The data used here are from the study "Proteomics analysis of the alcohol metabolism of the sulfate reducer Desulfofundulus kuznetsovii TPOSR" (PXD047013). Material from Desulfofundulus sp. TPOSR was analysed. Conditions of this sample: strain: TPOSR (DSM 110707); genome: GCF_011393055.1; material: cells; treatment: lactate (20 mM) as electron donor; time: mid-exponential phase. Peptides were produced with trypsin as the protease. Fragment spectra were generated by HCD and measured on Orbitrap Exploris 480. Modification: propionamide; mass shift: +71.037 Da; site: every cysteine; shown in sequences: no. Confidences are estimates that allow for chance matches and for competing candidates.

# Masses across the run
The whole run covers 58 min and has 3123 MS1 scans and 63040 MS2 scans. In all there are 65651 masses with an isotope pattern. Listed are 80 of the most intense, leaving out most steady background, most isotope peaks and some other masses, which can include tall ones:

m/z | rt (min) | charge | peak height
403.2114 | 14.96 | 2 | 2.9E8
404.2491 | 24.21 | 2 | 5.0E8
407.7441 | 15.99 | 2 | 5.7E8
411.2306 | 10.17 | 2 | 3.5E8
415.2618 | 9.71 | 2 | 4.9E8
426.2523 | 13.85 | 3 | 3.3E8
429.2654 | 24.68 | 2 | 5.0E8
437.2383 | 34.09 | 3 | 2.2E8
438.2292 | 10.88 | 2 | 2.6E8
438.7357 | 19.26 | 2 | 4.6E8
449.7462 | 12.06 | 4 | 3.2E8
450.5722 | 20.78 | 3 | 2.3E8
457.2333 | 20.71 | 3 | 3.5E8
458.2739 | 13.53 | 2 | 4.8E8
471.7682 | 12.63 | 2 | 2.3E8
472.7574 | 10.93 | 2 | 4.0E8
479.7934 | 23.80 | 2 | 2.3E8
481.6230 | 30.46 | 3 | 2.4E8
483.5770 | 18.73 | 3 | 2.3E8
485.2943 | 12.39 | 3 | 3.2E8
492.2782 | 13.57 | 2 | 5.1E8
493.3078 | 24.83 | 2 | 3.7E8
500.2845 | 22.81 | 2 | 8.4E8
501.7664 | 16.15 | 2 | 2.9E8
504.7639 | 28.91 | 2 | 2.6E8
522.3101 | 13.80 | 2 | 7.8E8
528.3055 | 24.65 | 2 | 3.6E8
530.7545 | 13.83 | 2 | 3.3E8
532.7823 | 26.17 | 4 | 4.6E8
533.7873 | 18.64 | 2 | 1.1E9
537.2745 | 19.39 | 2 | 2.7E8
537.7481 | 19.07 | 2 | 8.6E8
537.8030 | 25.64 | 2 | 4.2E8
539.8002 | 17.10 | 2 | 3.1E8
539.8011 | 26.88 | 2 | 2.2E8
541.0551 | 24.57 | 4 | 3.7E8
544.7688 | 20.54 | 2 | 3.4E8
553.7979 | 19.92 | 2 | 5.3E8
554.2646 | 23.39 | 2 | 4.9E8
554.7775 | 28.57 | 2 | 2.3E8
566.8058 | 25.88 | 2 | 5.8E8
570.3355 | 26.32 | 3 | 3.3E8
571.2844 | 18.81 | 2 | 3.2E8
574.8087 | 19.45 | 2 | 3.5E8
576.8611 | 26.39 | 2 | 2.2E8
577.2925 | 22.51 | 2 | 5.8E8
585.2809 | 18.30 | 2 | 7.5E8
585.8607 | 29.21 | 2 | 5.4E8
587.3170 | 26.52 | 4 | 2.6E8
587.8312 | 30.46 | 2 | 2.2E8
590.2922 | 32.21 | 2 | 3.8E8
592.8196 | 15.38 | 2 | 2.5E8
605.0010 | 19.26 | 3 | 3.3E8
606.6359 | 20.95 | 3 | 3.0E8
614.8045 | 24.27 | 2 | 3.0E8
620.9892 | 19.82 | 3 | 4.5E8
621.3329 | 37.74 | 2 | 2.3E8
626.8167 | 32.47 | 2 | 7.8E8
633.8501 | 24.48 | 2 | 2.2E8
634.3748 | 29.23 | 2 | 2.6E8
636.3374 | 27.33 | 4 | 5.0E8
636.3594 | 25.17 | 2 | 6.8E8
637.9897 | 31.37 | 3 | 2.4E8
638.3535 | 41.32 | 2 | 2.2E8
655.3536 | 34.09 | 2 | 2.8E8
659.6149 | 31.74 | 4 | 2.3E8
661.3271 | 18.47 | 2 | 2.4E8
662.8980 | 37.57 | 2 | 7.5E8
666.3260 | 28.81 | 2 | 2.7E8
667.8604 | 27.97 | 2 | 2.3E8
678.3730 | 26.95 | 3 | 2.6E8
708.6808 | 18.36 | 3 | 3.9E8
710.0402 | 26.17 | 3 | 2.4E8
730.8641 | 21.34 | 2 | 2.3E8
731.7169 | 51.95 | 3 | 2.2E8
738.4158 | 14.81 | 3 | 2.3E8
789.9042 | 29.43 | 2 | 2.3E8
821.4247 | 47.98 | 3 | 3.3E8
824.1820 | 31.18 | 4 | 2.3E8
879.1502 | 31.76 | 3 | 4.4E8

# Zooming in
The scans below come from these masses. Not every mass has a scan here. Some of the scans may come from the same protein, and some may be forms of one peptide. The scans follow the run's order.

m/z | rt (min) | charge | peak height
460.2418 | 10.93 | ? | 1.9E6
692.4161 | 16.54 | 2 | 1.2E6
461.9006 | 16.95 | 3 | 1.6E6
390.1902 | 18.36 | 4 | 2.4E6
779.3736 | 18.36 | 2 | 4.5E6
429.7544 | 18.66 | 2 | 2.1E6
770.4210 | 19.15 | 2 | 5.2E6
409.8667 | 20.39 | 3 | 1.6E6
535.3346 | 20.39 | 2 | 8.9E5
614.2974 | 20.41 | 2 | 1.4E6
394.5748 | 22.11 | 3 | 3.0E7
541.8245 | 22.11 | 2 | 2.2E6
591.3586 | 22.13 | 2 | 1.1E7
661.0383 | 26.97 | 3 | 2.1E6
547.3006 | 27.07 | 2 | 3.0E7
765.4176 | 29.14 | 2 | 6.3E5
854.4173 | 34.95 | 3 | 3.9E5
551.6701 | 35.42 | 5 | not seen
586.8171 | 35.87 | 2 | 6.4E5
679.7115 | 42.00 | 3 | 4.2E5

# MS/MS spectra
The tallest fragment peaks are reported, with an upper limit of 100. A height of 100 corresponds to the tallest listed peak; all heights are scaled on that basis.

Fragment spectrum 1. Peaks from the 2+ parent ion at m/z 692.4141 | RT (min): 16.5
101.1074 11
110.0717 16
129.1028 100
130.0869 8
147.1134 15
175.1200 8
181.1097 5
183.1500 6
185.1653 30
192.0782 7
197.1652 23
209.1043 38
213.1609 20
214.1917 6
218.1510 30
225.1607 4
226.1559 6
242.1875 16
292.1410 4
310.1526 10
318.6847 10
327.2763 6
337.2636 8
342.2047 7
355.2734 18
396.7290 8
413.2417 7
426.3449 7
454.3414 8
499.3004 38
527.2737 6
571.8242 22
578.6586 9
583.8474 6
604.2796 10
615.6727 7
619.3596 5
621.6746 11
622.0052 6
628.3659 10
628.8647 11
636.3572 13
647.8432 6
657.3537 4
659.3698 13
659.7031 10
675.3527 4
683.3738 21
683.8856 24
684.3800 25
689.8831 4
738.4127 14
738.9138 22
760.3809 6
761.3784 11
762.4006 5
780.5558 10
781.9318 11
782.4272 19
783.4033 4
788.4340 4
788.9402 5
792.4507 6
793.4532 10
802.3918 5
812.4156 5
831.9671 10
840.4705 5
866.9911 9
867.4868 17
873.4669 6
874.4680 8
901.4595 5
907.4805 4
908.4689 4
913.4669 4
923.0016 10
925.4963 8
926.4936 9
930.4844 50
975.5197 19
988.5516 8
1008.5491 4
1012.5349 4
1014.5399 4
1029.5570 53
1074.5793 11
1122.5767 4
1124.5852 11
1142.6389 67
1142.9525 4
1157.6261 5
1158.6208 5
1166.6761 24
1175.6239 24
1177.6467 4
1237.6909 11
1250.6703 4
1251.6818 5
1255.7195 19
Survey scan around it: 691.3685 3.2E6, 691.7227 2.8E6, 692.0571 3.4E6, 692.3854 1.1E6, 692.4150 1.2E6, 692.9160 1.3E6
Best match: KIIVGLRPCDAK
How sure: confident, 99%
From: 4Fe-4S dicluster domain-containing protein (SAMN02745219_00970, A0A1M6DMA9, Desulfofundulus thermosubterraneus)
Peaks accounted for: y1 = 147.11; y2 = 218.15; y5 = 604.28; y6 = 760.38; y7 = 873.47; y8 = 930.48; y9 = 1029.56; y10 = 1142.64; y10(2+) = 571.82; y11 = 1255.72; y11(2+) = 628.37; b2 = 242.19; b3 = 355.27; b4 = 454.34; b7 = 780.56; b10 = 1166.68; b10(2+) = 583.85; b11(2+) = 619.36; y1-18 = 129.10; y1-17 = 130.09; y8-17 = 913.47; y9-17 = 1012.53; b2-17 = 225.16; b3-18 = 337.26; a1 = 101.11; a2 = 214.19; a3 = 327.28; a4 = 426.34; y11(2+) isotope = 628.86
Likely also present: VLEAVSPKKDVDGVHPINR, charge 3, m/z 691.72; its peaks: y1 = 175.12; b2 = 213.16; b3 = 342.20; b4 = 413.24; y4 = 499.30; y5 = 636.36; y7 = 792.45; y8 = 907.48

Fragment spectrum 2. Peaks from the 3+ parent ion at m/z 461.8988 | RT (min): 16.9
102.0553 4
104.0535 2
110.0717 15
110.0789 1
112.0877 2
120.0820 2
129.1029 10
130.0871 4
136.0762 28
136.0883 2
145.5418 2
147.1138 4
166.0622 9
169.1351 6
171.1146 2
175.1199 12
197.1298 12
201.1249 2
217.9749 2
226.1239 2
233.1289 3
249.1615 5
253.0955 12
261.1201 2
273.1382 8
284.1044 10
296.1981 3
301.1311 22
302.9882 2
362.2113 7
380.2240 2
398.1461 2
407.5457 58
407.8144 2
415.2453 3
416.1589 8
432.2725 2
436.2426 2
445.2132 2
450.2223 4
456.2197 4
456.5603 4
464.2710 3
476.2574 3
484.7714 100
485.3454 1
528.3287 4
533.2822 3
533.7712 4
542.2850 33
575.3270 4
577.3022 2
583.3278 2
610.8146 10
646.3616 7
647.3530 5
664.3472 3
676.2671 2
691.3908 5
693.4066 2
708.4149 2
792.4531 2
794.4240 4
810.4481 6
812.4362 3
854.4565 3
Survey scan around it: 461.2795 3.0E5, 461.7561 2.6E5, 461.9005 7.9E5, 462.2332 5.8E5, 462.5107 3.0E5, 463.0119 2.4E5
Best match: YHDPYYLTRR
How sure: confident, 99%
From: 4Fe-4S dicluster domain-containing protein (SAMN02745219_00970, A0A1M6DMA9, Desulfofundulus thermosubterraneus)
Peaks accounted for: y1 = 175.12; y3 = 432.27; y5 = 708.41; y6(2+) = 436.24; y7(2+) = 484.77; y8(2+) = 542.29; y9(2+) = 610.81; y9(3+) = 407.55; b2 = 301.13; b3 = 416.16; y3-17 = 415.25; y4-17 = 528.33; y5-17 = 691.39; y6-17 = 854.46; y7-17(2+) = 476.26; y8-18(2+) = 533.28; y8-17(2+) = 533.77; b3-18 = 398.15; a2 = 273.14; precursor-17(3+) = 456.22; int(HD) = 253.10; int(PYYLTR) = 794.42; immonium H = 110.07; immonium R-17 = 112.09; immonium Y = 136.08

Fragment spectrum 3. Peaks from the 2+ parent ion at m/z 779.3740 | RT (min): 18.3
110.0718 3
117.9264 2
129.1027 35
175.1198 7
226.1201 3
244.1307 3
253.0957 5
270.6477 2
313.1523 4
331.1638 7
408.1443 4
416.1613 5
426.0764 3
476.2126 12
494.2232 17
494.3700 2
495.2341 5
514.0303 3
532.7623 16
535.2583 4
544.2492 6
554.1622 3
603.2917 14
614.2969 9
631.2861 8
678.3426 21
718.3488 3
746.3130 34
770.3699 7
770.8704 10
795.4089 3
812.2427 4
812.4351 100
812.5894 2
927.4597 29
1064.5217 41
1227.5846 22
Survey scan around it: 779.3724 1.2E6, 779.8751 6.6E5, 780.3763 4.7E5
Best match: SDKYHDPYYLTR
How sure: confident, 99%
From: 4Fe-4S dicluster domain-containing protein (SAMN02745219_00970, A0A1M6DMA9, Desulfofundulus thermosubterraneus)
Peaks accounted for: y1 = 175.12; y6 = 812.44; y7 = 927.46; y8 = 1064.52; y8(2+) = 532.76; y9 = 1227.58; y9(2+) = 614.30; y10(2+) = 678.34; b3 = 331.16; b4 = 494.22; b5 = 631.29; b6 = 746.31; y6-17 = 795.41; b3-18 = 313.15; b4-18 = 476.21; a5 = 603.29; precursor-18(2+) = 770.37; int(DK) = 244.13; int(HD) = 253.10; int(YHD) = 416.16; immonium H = 110.07; precursor-18(2+) isotope = 770.87

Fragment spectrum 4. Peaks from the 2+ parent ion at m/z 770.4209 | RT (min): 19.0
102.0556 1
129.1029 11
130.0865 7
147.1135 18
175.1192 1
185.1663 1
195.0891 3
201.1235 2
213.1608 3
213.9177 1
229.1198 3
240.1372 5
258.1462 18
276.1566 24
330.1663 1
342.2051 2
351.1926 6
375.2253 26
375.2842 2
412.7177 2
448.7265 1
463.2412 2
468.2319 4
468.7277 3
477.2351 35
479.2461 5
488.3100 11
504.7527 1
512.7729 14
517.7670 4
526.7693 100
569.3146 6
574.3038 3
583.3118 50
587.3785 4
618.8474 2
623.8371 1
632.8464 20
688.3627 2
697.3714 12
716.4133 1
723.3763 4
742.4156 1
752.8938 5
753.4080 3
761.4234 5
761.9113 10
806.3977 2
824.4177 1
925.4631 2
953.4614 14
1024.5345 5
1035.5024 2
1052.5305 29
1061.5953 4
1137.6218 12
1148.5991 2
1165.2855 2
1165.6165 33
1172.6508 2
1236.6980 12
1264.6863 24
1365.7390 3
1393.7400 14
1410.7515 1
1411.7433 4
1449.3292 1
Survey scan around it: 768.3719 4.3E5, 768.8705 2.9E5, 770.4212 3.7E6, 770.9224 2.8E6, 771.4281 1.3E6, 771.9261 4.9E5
Best match: GHRQPFTEVIVEK
How sure: confident, 99%
From: Large ribosomal subunit protein bL21 (rplU, A0A1M6FIA6, Desulfofundulus thermosubterraneus)
Peaks accounted for: y1 = 147.11; y2 = 276.16; y3 = 375.23; y4 = 488.31; y5 = 587.38; y9 = 1061.60; b2 = 195.09; b3 = 351.19; b4 = 479.25; b6 = 723.38; b7 = 824.42; b7(2+) = 412.72; b8 = 953.46; b8(2+) = 477.24; b9 = 1052.53; b9(2+) = 526.77; b10 = 1165.62; b10(2+) = 583.31; b11 = 1264.69; b11(2+) = 632.85; b12 = 1393.74; b12(2+) = 697.37; y1-18 = 129.10; y1-17 = 130.09; y2-18 = 258.15; b8-18(2+) = 468.23; b9-17 = 1035.50; b9-18(2+) = 517.77; b10-17 = 1148.60; b10-18(2+) = 574.30; b11-18(2+) = 623.84; b12-18(2+) = 688.36; a8 = 925.46; a9 = 1024.53; a10 = 1137.62; a11 = 1236.70; a12 = 1365.74; precursor-17(2+) = 761.91; int(VI-28) = 185.17; int(EV-28) = 201.12; int(VI) = 213.16; int(EV) = 229.12; int(TEV) = 330.17; int(EVI) = 342.21; immonium E = 102.06

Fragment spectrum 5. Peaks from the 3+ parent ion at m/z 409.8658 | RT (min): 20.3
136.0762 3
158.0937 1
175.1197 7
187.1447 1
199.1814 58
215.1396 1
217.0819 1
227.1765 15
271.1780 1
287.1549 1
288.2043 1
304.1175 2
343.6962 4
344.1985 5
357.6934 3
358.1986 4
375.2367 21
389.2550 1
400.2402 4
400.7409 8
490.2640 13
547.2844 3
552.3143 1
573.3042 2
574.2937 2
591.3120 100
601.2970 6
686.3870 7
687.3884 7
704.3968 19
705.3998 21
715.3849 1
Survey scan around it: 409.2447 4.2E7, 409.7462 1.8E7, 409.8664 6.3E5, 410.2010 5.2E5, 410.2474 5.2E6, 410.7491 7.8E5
Relative to scan 2, the neutral mass is about 156.10 Da lighter. Recurring here: scan 2's y1. Moved by the same mass, divided by the ion's charge: scan 2's y5 to 552.31 (y4 here), y6(2+) to 358.20 (y5(2+) here).
Best match: YHDPYYLTR
How sure: probable, 90%
From: 4Fe-4S dicluster domain-containing protein (SAMN02745219_00970, A0A1M6DMA9, Desulfofundulus thermosubterraneus)
Peaks accounted for: y1 = 175.12; y3 = 389.26; y4 = 552.31; y5 = 715.38; y5(2+) = 358.20; y1-17 = 158.09; immonium Y = 136.08

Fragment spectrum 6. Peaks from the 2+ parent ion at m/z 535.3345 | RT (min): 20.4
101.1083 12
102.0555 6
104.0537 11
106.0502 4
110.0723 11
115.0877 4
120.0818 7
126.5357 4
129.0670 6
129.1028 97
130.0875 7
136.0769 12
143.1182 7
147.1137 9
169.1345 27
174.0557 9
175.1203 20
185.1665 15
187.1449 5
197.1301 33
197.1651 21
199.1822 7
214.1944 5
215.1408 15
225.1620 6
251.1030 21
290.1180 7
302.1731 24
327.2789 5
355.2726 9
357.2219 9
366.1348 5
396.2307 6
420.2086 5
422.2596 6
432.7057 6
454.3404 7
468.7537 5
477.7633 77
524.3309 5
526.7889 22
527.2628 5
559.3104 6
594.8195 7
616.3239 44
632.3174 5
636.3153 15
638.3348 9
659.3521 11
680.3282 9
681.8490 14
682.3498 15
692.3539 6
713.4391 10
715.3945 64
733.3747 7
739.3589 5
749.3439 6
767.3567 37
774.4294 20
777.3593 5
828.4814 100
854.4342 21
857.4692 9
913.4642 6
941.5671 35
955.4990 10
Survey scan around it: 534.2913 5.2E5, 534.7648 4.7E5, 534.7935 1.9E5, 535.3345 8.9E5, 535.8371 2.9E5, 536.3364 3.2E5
Relative to scan 1, the neutral mass is about 314.16 Da lighter. Shared peaks include that scan's b3 and b4. Moved by the same mass: scan 1's y5 to 290.12 (y2 here), y7 to 559.31 (y4 here), y8 to 616.32 (y5 here), y9 to 715.39 (y6 here), y10 to 828.48 (y7 here).
Best match: KIIVGLRPC
How sure: confident, 99%
From: 4Fe-4S dicluster domain-containing protein (SAMN02745219_00970, A0A1M6DMA9, Desulfofundulus thermosubterraneus)
Peaks accounted for: y2 = 290.12; y4 = 559.31; y5 = 616.32; y6 = 715.39; y7 = 828.48; y8 = 941.57; b3 = 355.27; b4 = 454.34; b2-17 = 225.16; a1 = 101.11; a2 = 214.19; a3 = 327.28

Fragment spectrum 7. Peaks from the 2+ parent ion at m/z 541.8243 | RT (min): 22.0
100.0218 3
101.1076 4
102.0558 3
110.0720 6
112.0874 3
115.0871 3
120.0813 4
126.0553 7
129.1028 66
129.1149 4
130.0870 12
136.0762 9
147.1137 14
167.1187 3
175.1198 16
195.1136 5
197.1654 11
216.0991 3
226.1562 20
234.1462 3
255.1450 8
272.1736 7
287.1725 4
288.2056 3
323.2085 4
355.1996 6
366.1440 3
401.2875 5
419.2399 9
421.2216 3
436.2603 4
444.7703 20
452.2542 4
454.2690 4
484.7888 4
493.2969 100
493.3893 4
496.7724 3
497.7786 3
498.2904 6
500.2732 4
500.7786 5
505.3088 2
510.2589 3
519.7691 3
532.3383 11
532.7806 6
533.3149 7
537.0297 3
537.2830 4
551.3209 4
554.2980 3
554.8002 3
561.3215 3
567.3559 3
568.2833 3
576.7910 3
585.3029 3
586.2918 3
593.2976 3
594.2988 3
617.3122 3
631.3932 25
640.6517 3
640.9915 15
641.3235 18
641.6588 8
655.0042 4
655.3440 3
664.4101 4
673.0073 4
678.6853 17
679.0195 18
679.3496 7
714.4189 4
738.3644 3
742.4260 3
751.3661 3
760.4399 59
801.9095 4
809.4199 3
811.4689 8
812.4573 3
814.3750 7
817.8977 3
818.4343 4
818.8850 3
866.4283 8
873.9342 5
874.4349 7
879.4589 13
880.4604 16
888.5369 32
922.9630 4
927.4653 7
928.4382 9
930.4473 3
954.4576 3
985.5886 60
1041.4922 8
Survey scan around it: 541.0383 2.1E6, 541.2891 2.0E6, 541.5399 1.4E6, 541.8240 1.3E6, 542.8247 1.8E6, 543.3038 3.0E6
Best match: PPKEVLFPR
How sure: confident, 99%
From: 4Fe-4S dicluster domain-containing protein (SAMN02745219_00970, A0A1M6DMA9, Desulfofundulus thermosubterraneus)
Peaks accounted for: y1 = 175.12; y2 = 272.17; y3 = 419.24; y5 = 631.39; y6 = 760.44; y7 = 888.54; y7(2+) = 444.77; y8 = 985.59; y8(2+) = 493.30; b2 = 195.11; b3 = 323.21; b4 = 452.25; b5 = 551.32; b6 = 664.41; b7 = 811.47; y2-17 = 255.15; y6-18 = 742.43; y7-17(2+) = 436.26; y8-17(2+) = 484.79; a2 = 167.12; precursor-17(2+) = 533.31; int(PK) = 226.16; int(PKE) = 355.20; int(PKEV) = 454.27; int(PKEVL) = 567.36; int(PKEVLF) = 714.42; immonium K = 101.11; immonium E = 102.06; immonium R-17 = 112.09; immonium F = 120.08; immonium R = 129.11

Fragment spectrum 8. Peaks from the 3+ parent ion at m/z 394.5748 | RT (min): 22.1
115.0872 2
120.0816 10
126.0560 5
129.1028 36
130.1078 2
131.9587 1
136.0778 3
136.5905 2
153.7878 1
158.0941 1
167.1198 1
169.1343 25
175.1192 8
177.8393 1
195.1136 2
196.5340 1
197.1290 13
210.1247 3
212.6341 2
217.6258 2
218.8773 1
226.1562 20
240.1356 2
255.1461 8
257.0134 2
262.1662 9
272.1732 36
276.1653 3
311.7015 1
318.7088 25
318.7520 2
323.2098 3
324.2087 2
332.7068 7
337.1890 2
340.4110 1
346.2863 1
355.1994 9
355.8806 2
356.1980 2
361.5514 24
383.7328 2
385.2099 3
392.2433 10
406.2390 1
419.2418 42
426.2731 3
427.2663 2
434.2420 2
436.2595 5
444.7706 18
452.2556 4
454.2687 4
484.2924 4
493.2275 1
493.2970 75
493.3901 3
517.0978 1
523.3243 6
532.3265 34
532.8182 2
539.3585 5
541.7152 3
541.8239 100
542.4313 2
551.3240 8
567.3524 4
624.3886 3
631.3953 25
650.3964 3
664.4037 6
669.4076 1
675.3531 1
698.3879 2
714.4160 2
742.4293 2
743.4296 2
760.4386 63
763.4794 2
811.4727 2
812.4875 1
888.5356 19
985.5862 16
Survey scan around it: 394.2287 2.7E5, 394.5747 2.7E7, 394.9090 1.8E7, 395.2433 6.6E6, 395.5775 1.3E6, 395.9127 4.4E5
Against scan 7, the neutral mass is about 99.07 Da heavier. The two peak together, so the shorter may have broken off the longer in the ion source. Recurring here: scan 7's y2, y3, y5, y6, y7, y7(2+), y8 and y8(2+). Shifted by that mass: that scan's b4 to 551.32 (b5 here), b5 to 650.40 (b6 here), b6 to 763.48 (b7 here).
Best match: VPPKEVLFPR
How sure: confident, 99%
From: 4Fe-4S dicluster domain-containing protein (SAMN02745219_00970, A0A1M6DMA9, Desulfofundulus thermosubterraneus)
Peaks accounted for: y1 = 175.12; y2 = 272.17; y2(2+) = 136.59; y3 = 419.24; y3(2+) = 210.12; y4 = 532.33; y5 = 631.40; y6 = 760.44; y7 = 888.54; y7(2+) = 444.77; y8 = 985.59; y8(2+) = 493.30; y9(2+) = 541.82; y9(3+) = 361.55; b2 = 197.13; b5 = 551.32; b5(2+) = 276.17; b6 = 650.40; b7 = 763.48; y1-17 = 158.09; y2-17 = 255.15; y6-18 = 742.43; y7-17(2+) = 436.26; y8-18(2+) = 484.29; y9-18(2+) = 532.82; a2 = 169.13; a5 = 523.32; int(PP-28) = 167.12; int(PP) = 195.11; int(PK) = 226.16; int(PPK) = 323.21; int(PKE-18) = 337.19; int(PKE) = 355.20; int(PPKE) = 452.26; int(PKEV) = 454.27; int(PKEVL) = 567.35; int(PPKEVL) = 664.40; immonium F = 120.08

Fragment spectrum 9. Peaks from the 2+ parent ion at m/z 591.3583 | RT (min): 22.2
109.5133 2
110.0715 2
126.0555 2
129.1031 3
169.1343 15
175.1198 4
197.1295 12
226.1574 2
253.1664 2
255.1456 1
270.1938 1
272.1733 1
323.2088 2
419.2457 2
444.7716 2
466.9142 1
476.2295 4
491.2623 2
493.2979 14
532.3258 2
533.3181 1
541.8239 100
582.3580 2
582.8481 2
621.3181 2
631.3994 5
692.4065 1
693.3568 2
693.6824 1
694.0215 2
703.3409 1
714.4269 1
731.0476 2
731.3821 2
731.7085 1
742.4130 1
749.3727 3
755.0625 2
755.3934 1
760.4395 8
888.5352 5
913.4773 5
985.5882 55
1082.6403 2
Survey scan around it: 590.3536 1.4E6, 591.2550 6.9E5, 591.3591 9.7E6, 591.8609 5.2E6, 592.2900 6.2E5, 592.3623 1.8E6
Same neutral mass as scan 8, at another charge and at about the same time. Shared peaks include that scan's y4, y5, y6, y7, y7(2+), y8, y8(2+) and y9(2+).
Best match: VPPKEVLFPR
How sure: confident, 99%
From: 4Fe-4S dicluster domain-containing protein (SAMN02745219_00970, A0A1M6DMA9, Desulfofundulus thermosubterraneus)
Peaks accounted for: y1 = 175.12; y2 = 272.17; y3 = 419.25; y4 = 532.33; y5 = 631.40; y6 = 760.44; y7 = 888.54; y7(2+) = 444.77; y8 = 985.59; y8(2+) = 493.30; y9 = 1082.64; y9(2+) = 541.82; b2 = 197.13; y2-17 = 255.15; a2 = 169.13; precursor-18(2+) = 582.36; precursor-17(2+) = 582.85; int(PK) = 226.16; int(PPK) = 323.21; int(PKEVLF) = 714.43

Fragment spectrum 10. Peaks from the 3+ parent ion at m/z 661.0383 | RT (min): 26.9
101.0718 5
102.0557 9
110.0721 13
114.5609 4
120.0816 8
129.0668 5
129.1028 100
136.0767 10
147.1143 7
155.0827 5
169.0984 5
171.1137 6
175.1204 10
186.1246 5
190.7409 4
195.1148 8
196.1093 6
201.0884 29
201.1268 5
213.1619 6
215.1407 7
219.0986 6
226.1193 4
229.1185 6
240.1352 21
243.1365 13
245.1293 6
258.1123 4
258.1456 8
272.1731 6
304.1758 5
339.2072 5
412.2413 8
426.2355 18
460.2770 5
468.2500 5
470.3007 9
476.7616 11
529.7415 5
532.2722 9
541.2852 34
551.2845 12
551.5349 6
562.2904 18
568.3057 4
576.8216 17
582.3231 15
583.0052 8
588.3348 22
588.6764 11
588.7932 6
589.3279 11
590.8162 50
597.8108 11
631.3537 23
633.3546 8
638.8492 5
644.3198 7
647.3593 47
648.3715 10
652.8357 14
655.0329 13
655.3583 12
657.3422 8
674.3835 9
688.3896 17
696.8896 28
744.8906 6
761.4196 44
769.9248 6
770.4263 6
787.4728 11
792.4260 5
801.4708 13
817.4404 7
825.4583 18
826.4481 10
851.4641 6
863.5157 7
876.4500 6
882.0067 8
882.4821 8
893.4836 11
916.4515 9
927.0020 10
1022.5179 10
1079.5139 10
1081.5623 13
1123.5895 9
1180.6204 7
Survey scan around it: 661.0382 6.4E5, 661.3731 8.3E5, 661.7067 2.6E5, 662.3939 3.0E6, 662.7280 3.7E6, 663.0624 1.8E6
Best match: KGHRQPFTEVIVEKIEA
How sure: confident, 99%
From: Large ribosomal subunit protein bL21 (rplU, A0A1M6FIA6, Desulfofundulus thermosubterraneus)
Peaks accounted for: y2 = 219.10; y4 = 460.28; y5 = 589.33; y6 = 688.39; y7 = 801.47; y16(2+) = 927.00; b2 = 186.12; b5(2+) = 304.18; b7 = 851.46; b7(2+) = 426.24; b8(2+) = 476.76; b9 = 1081.56; b9(2+) = 541.29; b10 = 1180.62; b10(2+) = 590.82; b11(2+) = 647.36; b12(2+) = 696.89; b13(2+) = 761.42; b14(2+) = 825.46; b15(2+) = 882.01; y2-18 = 201.09; b2-17 = 169.10; b8-17(2+) = 468.25; b9-18(2+) = 532.27; b11-17(2+) = 638.85; precursor-18(3+) = 655.03; precursor-17(3+) = 655.36; int(VI) = 213.16; int(IE-28) = 215.14; int(QP) = 226.12; int(EV) = 229.12; int(EK-18) = 240.14; int(IE) = 243.14; int(PF) = 245.13; int(EK) = 258.15; int(IVEK) = 470.30; immonium Q = 101.07; immonium E = 102.06; immonium H = 110.07; immonium F = 120.08

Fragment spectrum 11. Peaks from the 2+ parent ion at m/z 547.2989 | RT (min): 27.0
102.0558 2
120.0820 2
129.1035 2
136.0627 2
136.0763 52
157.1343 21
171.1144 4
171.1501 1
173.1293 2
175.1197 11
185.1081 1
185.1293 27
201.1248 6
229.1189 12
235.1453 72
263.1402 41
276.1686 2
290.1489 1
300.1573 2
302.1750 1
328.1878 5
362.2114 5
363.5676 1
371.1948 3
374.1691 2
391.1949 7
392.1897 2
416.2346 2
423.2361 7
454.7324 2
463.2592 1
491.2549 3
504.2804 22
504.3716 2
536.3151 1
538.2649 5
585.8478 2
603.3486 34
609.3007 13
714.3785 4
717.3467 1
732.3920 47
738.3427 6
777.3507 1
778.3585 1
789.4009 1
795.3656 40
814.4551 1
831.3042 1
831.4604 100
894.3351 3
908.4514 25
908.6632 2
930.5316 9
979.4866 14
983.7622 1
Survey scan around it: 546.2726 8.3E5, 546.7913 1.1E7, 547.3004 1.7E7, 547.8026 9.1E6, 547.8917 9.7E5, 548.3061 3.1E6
Best match: YVVEVLTDR
How sure: confident, 99%
From: 4Fe-4S dicluster domain-containing protein (SAMN02745219_00970, A0A1M6DMA9, Desulfofundulus thermosubterraneus)
Peaks accounted for: y1 = 175.12; y2 = 290.15; y3 = 391.19; y4 = 504.28; y5 = 603.35; y5(2+) = 302.18; y6 = 732.39; y7 = 831.46; y7(2+) = 416.23; y8 = 930.53; b2 = 263.14; b3 = 362.21; b4 = 491.25; y3-17 = 374.17; y6-18 = 714.38; a2 = 235.15; a4 = 463.26; int(VE-28) = 201.12; int(VE) = 229.12; int(VVE) = 328.19; immonium E = 102.06; immonium Y = 136.08
Likely also present: IALGEADFTR, charge 2, m/z 546.79; its peaks: b2 = 185.13; y2 = 276.17; y3 = 423.24; y4 = 538.26; y5 = 609.30; y6 = 738.34; y7 = 795.37; y8 = 908.45; y9 = 979.49

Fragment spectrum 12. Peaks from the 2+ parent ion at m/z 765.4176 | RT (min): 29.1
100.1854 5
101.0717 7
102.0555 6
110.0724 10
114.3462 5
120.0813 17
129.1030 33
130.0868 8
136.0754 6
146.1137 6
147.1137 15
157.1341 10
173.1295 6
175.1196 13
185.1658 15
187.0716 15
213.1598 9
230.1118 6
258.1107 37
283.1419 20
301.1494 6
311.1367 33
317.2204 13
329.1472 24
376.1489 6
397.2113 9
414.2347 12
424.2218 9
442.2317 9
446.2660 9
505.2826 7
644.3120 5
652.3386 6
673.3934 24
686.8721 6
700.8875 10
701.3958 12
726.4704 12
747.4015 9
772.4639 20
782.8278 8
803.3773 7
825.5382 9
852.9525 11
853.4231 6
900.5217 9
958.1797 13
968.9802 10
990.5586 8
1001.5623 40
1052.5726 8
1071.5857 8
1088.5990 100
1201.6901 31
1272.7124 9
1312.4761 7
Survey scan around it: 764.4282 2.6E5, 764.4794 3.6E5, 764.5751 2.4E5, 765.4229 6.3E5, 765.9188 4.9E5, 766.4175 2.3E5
Best match: EGAALSTQVNLEGLK
How sure: confident, 99%
From: 4Fe-4S dicluster domain-containing protein (SAMN02745219_00970, A0A1M6DMA9, Desulfofundulus thermosubterraneus)
Peaks accounted for: y1 = 147.11; y3 = 317.22; y4 = 446.27; y6 = 673.39; y7 = 772.46; y8 = 900.52; y9 = 1001.56; y10 = 1088.60; y11 = 1201.69; y12 = 1272.71; y14(2+) = 700.89; b2 = 187.07; b3 = 258.11; b4 = 329.15; b5 = 442.23; y1-18 = 129.10; y1-17 = 130.09; y10-17 = 1071.59; b4-18 = 311.14; b5-18 = 424.22; a1 = 102.06; a3 = 230.11; a5 = 414.23; immonium Q = 101.07

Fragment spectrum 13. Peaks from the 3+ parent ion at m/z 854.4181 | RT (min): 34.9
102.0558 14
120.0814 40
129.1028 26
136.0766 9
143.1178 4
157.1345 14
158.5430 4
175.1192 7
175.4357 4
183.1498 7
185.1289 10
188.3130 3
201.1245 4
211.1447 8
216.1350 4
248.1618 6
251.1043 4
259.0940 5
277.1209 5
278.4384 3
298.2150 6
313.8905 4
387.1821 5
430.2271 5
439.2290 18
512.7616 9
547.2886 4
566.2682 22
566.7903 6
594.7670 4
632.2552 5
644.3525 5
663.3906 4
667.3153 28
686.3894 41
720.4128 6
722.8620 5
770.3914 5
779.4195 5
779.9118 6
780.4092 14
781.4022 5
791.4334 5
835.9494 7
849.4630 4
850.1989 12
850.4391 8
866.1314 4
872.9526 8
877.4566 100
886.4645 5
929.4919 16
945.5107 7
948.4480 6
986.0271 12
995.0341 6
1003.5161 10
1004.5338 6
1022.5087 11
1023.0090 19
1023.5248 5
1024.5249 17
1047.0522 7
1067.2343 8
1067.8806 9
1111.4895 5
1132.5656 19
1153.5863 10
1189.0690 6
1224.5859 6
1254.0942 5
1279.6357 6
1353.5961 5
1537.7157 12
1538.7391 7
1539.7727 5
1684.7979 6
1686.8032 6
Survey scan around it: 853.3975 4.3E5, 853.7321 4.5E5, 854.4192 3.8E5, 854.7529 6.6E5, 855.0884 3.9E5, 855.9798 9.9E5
Best match: AIIVEHGPGEEFEEFPLTGNYGR
How sure: confident, 99%
From: tRNA (N(6)-L-threonylcarbamoyladenosine(37)-C(2))-methylthiotransferase (SAMN02745219_03132, A0A1M6LF23, Desulfofundulus thermosubterraneus)
Peaks accounted for: y1 = 175.12; y5 = 566.27; y6 = 667.32; y7 = 780.41; y8 = 877.46; y8(2+) = 439.23; y9 = 1024.52; y9(2+) = 512.76; y10 = 1153.59; y21(2+) = 1189.07; b2 = 185.13; b3 = 298.22; b6 = 663.39; b7 = 720.41; b10 = 1003.52; b11 = 1132.57; b11(2+) = 566.79; b12 = 1279.64; b14 = 1537.72; b15 = 1684.80; y8-18(2+) = 430.23; a2 = 157.13; int(PL-28) = 183.15; int(PL) = 211.14; int(EE) = 259.09; int(EF) = 277.12; immonium E = 102.06; immonium F = 120.08; immonium Y = 136.08

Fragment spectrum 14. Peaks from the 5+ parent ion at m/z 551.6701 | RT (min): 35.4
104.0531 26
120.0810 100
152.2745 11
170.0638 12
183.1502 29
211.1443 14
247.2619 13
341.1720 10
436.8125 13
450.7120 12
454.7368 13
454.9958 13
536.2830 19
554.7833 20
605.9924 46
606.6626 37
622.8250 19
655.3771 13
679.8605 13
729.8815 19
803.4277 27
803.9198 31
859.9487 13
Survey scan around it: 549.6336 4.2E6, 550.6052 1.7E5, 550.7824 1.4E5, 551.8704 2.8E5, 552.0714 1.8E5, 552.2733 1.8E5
Best match: NWDACMFPLFTLHGSGHNPRPTGK
How sure: probable, 90%
From: 4Fe-4S dicluster domain-containing protein (SAMN02745219_00970, A0A1M6DMA9, Desulfofundulus thermosubterraneus)
Peaks accounted for: y6 = 655.38; y12(2+) = 622.83; y14(2+) = 729.88; y15(2+) = 803.43; y16(2+) = 859.95; y17(3+) = 605.99; int(PL-28) = 183.15; int(PL) = 211.14; immonium M = 104.05; immonium F = 120.08

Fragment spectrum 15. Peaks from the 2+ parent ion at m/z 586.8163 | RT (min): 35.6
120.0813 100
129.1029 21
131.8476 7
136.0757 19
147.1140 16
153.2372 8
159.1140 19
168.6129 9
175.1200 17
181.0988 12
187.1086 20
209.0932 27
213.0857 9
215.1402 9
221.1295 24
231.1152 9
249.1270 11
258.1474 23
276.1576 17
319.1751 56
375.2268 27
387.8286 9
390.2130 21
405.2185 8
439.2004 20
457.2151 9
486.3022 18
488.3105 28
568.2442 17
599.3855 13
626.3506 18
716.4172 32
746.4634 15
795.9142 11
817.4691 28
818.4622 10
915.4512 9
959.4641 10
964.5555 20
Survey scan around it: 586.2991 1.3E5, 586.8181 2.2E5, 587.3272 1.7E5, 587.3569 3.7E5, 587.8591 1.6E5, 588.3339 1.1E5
Compared with scan 4, this peptide measures about 367.21 Da lighter. Recurring here: scan 4's y1, y2, y3 and y4. Shifted by that mass: scan 4's b7 to 457.22 (b4 here).
Best match: (pyro)-QPFTEVIVEK
How sure: confident, 99%
From: Large ribosomal subunit protein bL21 (rplU, A0A1M6FIA6, Desulfofundulus thermosubterraneus)
Peaks accounted for: y1 = 147.11; y2 = 276.16; y3 = 375.23; y4 = 488.31; y6 = 716.42; y7 = 817.47; b2 = 209.09; b4 = 457.22; y1-18 = 129.10; y2-18 = 258.15; b4-18 = 439.20; b5-18 = 568.24; a2 = 181.10; int(FT-28) = 221.13; int(FT-18) = 231.12; int(FT) = 249.13; immonium F = 120.08

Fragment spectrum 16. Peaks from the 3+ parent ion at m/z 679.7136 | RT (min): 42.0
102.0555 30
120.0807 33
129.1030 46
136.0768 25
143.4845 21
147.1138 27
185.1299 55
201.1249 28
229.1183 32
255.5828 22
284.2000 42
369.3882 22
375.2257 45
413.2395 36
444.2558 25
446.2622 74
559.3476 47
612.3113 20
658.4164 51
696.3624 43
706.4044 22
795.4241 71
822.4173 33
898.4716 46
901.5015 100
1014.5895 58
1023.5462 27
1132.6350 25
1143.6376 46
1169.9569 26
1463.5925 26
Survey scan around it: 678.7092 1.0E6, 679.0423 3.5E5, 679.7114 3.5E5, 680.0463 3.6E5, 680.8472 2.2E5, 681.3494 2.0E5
Best match: LAVEPGEVVEIDQVLAVEK
How sure: confident, 99%
From: Large ribosomal subunit protein bL21 (rplU, A0A1M6FIA6, Desulfofundulus thermosubterraneus)
Peaks accounted for: y1 = 147.11; y3 = 375.23; y4 = 446.26; y5 = 559.35; y6 = 658.42; y8 = 901.50; y9 = 1014.59; y10 = 1143.64; b2 = 185.13; b3 = 284.20; b4 = 413.24; b7 = 696.36; b8 = 795.42; b10 = 1023.55; y1-18 = 129.10; int(VE-28) = 201.12; int(VE) = 229.12; immonium E = 102.06

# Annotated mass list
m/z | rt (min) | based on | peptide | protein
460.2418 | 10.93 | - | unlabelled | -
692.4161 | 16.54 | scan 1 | KIIVGLRPCDAK | 4Fe-4S dicluster domain-containing protein (A0A1M6DMA9)
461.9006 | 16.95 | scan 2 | YHDPYYLTRR | 4Fe-4S dicluster domain-containing protein (A0A1M6DMA9)
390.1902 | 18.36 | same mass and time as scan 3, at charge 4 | SDKYHDPYYLTR | 4Fe-4S dicluster domain-containing protein (A0A1M6DMA9)
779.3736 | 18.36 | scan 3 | SDKYHDPYYLTR | 4Fe-4S dicluster domain-containing protein (A0A1M6DMA9)
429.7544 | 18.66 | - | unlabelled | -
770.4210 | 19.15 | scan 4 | GHRQPFTEVIVEK | rplU
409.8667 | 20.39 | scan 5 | YHDPYYLTR | 4Fe-4S dicluster domain-containing protein (A0A1M6DMA9)
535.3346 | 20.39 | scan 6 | KIIVGLRPC | 4Fe-4S dicluster domain-containing protein (A0A1M6DMA9)
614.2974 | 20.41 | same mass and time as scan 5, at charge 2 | YHDPYYLTR | 4Fe-4S dicluster domain-containing protein (A0A1M6DMA9)
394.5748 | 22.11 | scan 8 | VPPKEVLFPR | 4Fe-4S dicluster domain-containing protein (A0A1M6DMA9)
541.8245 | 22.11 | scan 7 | PPKEVLFPR | 4Fe-4S dicluster domain-containing protein (A0A1M6DMA9)
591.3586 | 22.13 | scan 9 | VPPKEVLFPR | 4Fe-4S dicluster domain-containing protein (A0A1M6DMA9)
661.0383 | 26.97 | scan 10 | KGHRQPFTEVIVEKIEA | rplU
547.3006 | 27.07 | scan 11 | YVVEVLTDR | 4Fe-4S dicluster domain-containing protein (A0A1M6DMA9)
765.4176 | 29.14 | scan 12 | EGAALSTQVNLEGLK | 4Fe-4S dicluster domain-containing protein (A0A1M6DMA9)
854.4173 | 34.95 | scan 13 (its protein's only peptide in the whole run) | AIIVEHGPGEEFEEFPLTGNYGR | tRNA (N(6)-L-threonylcarbamoyladenosine(37)-C(2))-methylthiotransferase (A0A1M6LF23) (rests on one peptide)
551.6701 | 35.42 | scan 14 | NWDACMFPLFTLHGSGHNPRPTGK | 4Fe-4S dicluster domain-containing protein (A0A1M6DMA9)
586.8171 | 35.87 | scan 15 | (pyro)-QPFTEVIVEK | rplU
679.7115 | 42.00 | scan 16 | LAVEPGEVVEIDQVLAVEK | rplU

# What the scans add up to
- Scans 1, 2, 3, 5, 6, 7, 8, 9, 11, 12 and 14: 10 peptides of 4Fe-4S dicluster domain-containing protein (SAMN02745219_00970, A0A1M6DMA9, Desulfofundulus thermosubterraneus). These scans cover residues 52-61, 86-97, 108-120, 163-171, 197-211 and 262-285 of its 341 residues.
- Scans 4, 10, 15 and 16: 4 peptides of Large ribosomal subunit protein bL21 (rplU, A0A1M6FIA6, Desulfofundulus thermosubterraneus). These scans cover residues 25-43 and 87-103 of its 103 residues.